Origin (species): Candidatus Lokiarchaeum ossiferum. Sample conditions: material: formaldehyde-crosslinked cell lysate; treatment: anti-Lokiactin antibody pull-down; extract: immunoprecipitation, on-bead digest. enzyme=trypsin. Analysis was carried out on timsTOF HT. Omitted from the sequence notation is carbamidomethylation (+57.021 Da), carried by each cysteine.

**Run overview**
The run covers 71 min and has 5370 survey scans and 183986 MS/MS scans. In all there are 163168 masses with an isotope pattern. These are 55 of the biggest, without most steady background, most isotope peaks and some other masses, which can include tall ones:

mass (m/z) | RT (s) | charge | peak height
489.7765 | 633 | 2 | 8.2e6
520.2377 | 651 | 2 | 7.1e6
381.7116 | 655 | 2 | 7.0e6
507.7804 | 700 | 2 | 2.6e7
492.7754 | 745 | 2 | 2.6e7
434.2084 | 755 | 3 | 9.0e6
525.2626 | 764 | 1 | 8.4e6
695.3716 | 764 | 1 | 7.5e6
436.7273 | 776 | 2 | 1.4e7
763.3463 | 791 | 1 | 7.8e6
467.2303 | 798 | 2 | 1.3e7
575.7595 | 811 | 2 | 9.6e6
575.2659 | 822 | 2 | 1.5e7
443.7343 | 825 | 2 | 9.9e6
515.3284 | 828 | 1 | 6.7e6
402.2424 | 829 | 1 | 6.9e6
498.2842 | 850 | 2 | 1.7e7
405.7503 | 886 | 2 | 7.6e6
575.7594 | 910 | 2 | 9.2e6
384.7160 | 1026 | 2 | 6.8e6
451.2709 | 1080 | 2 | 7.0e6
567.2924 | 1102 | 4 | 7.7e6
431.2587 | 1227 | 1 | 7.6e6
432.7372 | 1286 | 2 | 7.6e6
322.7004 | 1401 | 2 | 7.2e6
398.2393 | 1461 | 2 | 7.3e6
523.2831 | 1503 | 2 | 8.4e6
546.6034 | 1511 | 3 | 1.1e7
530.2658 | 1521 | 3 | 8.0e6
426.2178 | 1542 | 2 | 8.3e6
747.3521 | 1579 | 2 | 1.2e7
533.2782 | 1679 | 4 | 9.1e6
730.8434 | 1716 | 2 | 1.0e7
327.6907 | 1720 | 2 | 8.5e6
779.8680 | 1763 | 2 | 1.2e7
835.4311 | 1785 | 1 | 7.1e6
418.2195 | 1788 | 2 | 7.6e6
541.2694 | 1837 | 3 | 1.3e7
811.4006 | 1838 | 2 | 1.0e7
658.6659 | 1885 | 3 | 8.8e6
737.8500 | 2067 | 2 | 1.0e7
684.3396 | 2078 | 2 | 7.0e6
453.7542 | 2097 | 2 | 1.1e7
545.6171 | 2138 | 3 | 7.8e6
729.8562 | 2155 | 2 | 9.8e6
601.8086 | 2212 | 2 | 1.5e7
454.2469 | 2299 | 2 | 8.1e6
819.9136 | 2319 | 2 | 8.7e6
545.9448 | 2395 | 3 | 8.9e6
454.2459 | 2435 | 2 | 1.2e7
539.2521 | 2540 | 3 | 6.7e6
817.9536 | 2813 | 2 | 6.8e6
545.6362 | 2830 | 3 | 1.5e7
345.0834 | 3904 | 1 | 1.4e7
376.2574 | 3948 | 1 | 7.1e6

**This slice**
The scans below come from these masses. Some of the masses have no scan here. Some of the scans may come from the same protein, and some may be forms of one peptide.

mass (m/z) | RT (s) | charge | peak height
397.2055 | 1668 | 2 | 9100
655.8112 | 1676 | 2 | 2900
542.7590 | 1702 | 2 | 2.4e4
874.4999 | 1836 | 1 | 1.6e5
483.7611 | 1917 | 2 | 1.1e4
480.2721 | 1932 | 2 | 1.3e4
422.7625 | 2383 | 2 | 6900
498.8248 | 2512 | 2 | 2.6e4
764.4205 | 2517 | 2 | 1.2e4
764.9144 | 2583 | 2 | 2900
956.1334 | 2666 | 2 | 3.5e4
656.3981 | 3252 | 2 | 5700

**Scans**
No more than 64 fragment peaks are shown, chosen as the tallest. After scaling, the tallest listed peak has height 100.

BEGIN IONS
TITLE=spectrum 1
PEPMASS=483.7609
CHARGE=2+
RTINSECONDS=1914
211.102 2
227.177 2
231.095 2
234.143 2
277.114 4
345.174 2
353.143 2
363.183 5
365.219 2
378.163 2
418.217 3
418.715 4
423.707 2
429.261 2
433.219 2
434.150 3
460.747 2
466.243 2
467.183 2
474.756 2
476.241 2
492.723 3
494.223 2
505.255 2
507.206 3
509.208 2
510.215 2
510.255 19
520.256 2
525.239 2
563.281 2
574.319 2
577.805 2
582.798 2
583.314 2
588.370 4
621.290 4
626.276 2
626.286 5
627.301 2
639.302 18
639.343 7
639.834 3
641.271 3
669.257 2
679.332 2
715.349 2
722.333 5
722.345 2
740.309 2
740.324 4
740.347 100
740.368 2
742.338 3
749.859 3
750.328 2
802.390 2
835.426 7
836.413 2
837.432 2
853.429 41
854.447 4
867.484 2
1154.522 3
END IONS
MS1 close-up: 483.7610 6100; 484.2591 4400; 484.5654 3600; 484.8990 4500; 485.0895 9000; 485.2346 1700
Peptide call: ILTEFESK, 0.99
Peak assignments: 227.177 b2, 231.095 internal TE, 234.143 y2, 345.174 y3-H2O, 363.183 y3, 378.163 internal TEF, 418.217 y7-H2O 2+, 474.756 prec-H2O 2+, 507.206 internal TEFE, 510.255 y4, 621.290 y5-H2O, 639.302 y5, 722.333 y6-H2O, 740.347 y6, 802.390 b7-H2O, 835.426 y7-H2O, 836.413 y7-NH3, 853.429 y7

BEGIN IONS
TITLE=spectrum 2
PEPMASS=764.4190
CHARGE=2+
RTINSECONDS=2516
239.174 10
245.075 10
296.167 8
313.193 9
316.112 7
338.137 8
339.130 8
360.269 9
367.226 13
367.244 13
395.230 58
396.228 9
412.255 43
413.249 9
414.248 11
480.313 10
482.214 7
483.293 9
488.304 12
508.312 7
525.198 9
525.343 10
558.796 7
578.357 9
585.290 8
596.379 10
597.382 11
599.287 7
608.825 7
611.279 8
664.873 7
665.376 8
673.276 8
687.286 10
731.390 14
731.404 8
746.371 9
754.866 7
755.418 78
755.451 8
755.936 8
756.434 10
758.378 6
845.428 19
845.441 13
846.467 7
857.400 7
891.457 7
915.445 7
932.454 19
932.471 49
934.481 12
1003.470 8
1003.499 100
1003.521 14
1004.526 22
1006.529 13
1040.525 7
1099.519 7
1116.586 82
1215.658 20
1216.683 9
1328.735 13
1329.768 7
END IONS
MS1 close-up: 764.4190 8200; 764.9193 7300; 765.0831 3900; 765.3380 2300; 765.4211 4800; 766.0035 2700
Peptide call: QALVLASNGADEVIK, 0.99
Peak assignments: 245.075 internal DE, 313.193 b3, 316.112 internal ADE, 395.230 b4-NH3, 412.255 b4, 488.304 y4, 508.312 b5-NH3, 525.343 b5, 558.796 y11 2+, 578.357 b6-H2O, 596.379 b6, 664.873 y13 2+, 665.376 y13 2+ 13C, 731.390 y7, 755.418 prec-H2O 2+, 845.441 y8, 915.445 y9-NH3, 932.471 y9, 1003.499 y10, 1040.525 b11, 1116.586 y11, 1215.658 y12, 1328.735 y13

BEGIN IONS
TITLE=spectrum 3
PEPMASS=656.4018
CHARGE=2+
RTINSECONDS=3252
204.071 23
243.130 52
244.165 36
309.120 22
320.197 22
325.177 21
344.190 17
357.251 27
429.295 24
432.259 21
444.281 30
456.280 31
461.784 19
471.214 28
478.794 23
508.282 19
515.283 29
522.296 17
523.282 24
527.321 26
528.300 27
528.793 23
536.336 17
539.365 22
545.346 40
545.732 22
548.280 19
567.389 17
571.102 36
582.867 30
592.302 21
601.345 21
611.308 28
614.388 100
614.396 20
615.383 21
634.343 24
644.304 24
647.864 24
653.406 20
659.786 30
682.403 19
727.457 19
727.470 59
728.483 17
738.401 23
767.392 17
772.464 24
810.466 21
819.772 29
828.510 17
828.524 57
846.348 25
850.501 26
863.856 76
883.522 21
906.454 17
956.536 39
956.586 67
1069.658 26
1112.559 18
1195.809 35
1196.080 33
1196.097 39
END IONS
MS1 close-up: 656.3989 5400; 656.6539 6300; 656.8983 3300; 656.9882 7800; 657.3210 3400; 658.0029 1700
Peptide call: ELLQTIGISIPK, 0.99
Peak assignments: 243.130 b2, 244.165 y2, 357.251 y3, 444.281 y4, 456.280 internal LLQT, 478.794 y9 2+, 539.365 y5-H2O, 582.867 y11-H2O 2+, 614.388 y6, 727.470 y7, 738.401 b7-NH3, 828.524 y8, 850.501 b8-H2O, 956.586 y9, 1069.658 y10

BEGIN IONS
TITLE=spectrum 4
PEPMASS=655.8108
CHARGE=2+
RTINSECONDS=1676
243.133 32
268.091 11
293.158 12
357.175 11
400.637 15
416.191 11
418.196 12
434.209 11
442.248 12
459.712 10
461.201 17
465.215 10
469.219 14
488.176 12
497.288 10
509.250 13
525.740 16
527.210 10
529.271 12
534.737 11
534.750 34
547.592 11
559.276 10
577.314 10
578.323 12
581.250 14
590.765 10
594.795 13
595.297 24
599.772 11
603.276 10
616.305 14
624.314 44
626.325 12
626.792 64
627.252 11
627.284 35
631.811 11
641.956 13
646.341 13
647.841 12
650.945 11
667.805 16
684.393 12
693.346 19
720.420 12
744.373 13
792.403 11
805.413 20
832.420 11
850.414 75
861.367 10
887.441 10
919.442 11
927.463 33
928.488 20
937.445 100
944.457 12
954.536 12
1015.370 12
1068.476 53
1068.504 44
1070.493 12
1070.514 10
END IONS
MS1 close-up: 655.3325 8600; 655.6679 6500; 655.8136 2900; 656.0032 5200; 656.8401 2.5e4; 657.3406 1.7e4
Peptide call: IEMSGTDTEISK, 0.90
Peak assignments: 243.133 b2, 461.201 b4, 469.219 y9 2+, 525.740 y10-H2O 2+, 534.750 y10 2+, 577.314 y5, 590.765 y11-NH3 2+, 832.420 y8-H2O, 850.414 y8, 919.442 y9-H2O, 937.445 y9, 1068.476 y10

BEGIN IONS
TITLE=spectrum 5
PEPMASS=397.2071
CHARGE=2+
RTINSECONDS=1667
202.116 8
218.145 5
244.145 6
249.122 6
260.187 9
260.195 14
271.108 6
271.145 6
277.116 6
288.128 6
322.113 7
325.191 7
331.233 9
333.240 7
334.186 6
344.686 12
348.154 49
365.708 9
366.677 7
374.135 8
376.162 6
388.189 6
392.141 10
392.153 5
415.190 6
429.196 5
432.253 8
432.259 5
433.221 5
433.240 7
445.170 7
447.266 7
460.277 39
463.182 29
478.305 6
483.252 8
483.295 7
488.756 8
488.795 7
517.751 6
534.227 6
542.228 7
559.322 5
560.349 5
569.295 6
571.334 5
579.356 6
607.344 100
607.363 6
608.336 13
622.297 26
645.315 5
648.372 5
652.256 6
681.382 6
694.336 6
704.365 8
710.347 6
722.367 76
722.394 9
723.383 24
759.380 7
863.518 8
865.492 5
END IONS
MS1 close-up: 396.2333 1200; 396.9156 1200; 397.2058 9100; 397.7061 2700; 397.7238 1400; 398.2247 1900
Peptide call: ADFEAIK, 0.98
Peak assignments: 260.195 y2, 331.233 y3, 348.154 internal FEA, 445.170 b4-H2O, 460.277 y4, 463.182 b4, 534.227 b5, 607.344 y5, 704.365 y6-H2O, 722.367 y6

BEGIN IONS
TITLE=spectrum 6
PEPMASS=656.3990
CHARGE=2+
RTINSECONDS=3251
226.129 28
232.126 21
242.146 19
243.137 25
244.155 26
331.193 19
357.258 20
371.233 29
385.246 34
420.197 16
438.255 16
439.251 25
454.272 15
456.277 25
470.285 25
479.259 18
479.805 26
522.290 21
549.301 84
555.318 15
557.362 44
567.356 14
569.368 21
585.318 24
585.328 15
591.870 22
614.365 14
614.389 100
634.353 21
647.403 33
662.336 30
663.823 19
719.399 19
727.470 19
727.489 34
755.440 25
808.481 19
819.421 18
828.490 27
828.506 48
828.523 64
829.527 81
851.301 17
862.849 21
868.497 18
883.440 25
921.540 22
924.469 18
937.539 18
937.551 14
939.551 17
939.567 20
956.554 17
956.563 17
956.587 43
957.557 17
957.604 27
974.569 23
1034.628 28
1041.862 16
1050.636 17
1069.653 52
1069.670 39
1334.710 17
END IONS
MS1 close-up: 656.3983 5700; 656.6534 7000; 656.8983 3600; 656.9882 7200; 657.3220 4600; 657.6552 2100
Same precursor as scan 3 and at about the same time. Shared peaks include that scan's b2, y6, y7, y8, y9 and y10.
Peptide call: ELLQTIGISIPK, 0.99
Peak assignments: 243.137 b2, 371.233 internal IGIS, 385.246 internal TIGI, 470.285 y9-NH3 2+, 557.362 y5, 585.328 b5, 591.870 y11 2+, 614.389 y6, 647.403 prec-H2O 2+, 727.470 y7, 755.440 b7, 828.523 y8, 868.497 b8, 937.539 b9-H2O, 939.551 y9-NH3, 956.587 y9, 1050.636 b10-H2O, 1069.670 y10

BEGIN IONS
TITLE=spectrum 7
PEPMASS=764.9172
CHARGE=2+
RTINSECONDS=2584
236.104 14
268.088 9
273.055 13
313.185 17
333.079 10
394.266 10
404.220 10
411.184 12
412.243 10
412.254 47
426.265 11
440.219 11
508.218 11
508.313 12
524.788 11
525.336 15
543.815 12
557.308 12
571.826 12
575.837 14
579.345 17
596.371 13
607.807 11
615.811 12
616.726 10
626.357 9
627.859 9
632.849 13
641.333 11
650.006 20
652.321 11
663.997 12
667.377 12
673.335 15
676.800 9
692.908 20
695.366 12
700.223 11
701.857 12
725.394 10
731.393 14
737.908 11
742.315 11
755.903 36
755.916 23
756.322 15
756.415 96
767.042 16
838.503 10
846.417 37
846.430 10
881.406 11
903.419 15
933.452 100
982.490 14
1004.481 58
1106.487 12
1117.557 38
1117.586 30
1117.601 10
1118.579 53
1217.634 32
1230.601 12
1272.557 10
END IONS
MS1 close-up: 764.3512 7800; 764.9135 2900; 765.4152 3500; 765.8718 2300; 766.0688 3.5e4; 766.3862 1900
Relative to scan 2, this peptide measures about 1.00 Da heavier. Recurring here: scan 2's b3, b4, b5, b6 and y7. Shifted by that mass: that scan's y9 to 933.452, y10 to 1004.481, y11 to 1117.586.
Peptide call: QALVLASN[Deamidated]GADEVIK, 0.90
Peak assignments: 313.185 b3, 412.254 b4, 508.313 b5-NH3, 525.336 b5, 579.345 b6-NH3, 596.371 b6, 731.393 y7, 755.916 prec-H2O 2+, 846.417 y8, 933.452 y9, 1004.481 y10, 1117.586 y11

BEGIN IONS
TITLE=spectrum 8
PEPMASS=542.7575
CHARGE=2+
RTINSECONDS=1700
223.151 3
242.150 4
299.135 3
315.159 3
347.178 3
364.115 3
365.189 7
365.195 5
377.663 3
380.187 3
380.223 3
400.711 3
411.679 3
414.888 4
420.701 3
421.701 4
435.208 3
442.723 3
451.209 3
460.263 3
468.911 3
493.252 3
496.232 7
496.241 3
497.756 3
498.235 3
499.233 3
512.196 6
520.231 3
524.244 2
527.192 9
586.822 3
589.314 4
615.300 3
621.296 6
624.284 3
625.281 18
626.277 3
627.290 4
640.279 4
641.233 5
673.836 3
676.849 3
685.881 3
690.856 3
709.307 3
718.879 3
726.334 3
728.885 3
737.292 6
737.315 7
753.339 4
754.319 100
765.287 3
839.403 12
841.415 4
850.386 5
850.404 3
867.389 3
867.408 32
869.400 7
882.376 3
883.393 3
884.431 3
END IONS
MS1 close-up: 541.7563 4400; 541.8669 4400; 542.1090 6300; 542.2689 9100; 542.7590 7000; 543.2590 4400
Peptide call: LNHMEEIQA, 0.95
Peak assignments: 242.150 internal IQ, 347.178 b3-H2O, 365.195 b3, 377.663 b6 2+, 496.232 b4, 498.235 b8 2+, 512.196 internal NHME, 527.192 internal HMEE, 625.281 b5, 737.292 b6-NH3, 754.319 b6, 839.403 a7, 850.386 b7-NH3, 867.408 b7

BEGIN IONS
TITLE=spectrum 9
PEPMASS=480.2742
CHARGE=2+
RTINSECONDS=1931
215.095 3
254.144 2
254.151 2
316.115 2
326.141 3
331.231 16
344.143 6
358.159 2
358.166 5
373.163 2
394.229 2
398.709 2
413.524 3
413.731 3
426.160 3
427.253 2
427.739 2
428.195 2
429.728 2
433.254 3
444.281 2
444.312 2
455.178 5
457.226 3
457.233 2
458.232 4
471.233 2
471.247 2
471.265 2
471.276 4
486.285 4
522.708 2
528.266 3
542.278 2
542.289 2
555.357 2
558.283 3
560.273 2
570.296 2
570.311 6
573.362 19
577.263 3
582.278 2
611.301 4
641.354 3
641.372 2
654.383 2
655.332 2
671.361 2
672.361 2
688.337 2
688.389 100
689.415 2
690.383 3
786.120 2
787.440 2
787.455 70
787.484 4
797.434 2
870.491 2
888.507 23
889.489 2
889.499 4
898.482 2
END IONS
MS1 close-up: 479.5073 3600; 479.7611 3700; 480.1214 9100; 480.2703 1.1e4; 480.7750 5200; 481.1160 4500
Peptide call: ATVDEIIAK, 0.99
Peak assignments: 254.151 b3-H2O, 331.231 y3, 344.143 internal VDE, 358.159 internal DEI, 394.229 y7 2+, 427.253 internal EIIA, 444.312 y4, 457.226 internal VDEI, 471.247 internal DEII, 471.265 prec-H2O 2+, 555.357 y5-H2O, 573.362 y5, 611.301 b6-H2O, 671.361 y6-NH3, 688.389 y6, 787.455 y7, 870.491 y8-H2O, 888.507 y8

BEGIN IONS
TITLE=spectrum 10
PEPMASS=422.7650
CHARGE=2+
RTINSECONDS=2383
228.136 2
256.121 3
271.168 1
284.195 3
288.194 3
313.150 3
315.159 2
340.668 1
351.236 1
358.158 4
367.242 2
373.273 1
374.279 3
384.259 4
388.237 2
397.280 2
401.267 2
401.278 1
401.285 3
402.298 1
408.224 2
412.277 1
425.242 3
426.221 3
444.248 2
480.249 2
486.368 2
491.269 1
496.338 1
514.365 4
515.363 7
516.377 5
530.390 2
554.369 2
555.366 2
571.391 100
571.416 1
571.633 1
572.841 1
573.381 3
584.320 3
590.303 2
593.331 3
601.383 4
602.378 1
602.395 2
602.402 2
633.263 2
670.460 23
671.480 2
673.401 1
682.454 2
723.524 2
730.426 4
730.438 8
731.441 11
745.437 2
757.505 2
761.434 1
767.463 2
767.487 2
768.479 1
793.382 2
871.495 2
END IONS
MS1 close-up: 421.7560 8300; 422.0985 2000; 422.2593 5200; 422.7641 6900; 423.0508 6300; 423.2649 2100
Peptide call: SSVGLLLR, 0.99
Peak assignments: 284.195 internal GLL, 313.150 b4-H2O, 384.259 y3-NH3, 397.280 internal GLLL, 401.285 y3, 444.248 b5, 514.365 y4, 554.369 y5-NH3, 571.391 y5, 670.460 y6, 757.505 y7

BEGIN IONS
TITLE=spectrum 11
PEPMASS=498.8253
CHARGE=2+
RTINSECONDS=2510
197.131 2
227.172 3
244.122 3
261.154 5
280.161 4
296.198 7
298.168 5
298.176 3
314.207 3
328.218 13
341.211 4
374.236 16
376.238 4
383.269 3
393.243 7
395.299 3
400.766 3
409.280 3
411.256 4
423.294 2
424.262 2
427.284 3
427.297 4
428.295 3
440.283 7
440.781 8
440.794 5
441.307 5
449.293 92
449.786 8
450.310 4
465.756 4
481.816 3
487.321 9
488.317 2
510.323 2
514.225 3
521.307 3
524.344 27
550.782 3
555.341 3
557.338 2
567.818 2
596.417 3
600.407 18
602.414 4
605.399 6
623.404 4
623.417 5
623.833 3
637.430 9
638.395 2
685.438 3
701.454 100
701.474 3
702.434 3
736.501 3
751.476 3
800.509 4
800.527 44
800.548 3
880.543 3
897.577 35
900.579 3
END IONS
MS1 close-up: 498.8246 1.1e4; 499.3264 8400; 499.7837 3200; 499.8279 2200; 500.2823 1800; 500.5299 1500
Peptide call: VPVTILINK, 0.99
Peak assignments: 197.131 b2, 261.154 y2, 296.198 b3, 298.176 internal PVT, 314.207 internal VTI, 374.236 y3, 400.766 y7 2+, 440.283 y8-H2O 2+, 440.781 y8-NH3 2+, 441.307 internal TILI, 449.293 y8 2+, 487.321 y4, 510.323 b5, 524.344 internal PVTIL, 600.407 y5, 605.399 b6-H2O, 623.417 b6, 637.430 internal PVTILI, 701.454 y6, 736.501 b7, 800.527 y7, 880.543 y8-NH3, 897.577 y8

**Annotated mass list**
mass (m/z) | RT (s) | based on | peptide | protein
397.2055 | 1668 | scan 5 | ADFEAIK | Acetate--CoA ligase [ADP-forming] I subunit beta (A0ABY6HPF0)
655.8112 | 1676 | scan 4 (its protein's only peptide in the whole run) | IEMSGTDTEISK | Uncharacterized protein (A0ABY6HKM1) (rests on one peptide)
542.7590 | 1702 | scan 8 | LNHMEEIQA | F420-non-reducing hydrogenase vhc iron-sulfur subunit D (A0ABY6HQH3)
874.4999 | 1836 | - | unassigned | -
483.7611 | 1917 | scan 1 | ILTEFESK | Acetate--CoA ligase [ADP-forming] I subunit beta (A0ABY6HPF0)
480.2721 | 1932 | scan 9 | ATVDEIIAK | Acetate--CoA ligase [ADP-forming] I subunit beta (A0ABY6HPF0)
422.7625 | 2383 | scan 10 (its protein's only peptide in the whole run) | SSVGLLLR | Roadblock/LAMTOR2 domain-containing protein (A0ABY6HZ22) (rests on one peptide)
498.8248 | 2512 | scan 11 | VPVTILINK | rpl11
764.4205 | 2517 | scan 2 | QALVLASNGADEVIK | Acetate--CoA ligase [ADP-forming] I subunit beta (A0ABY6HPF0)
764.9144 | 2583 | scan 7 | QALVLASN[Deamidated]GADEVIK | Acetate--CoA ligase [ADP-forming] I subunit beta (A0ABY6HPF0)
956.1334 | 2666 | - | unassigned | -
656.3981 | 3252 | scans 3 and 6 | ELLQTIGISIPK | Acetate--CoA ligase [ADP-forming] I subunit beta (A0ABY6HPF0)

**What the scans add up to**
- Scans 1, 2, 3, 5, 6, 7 and 9: 5 peptides of Acetate--CoA ligase [ADP-forming] I subunit beta (NEF87_001575, A0ABY6HPF0). These scans cover residues 2-10, 18-52 and 184-190 of its 233 residues.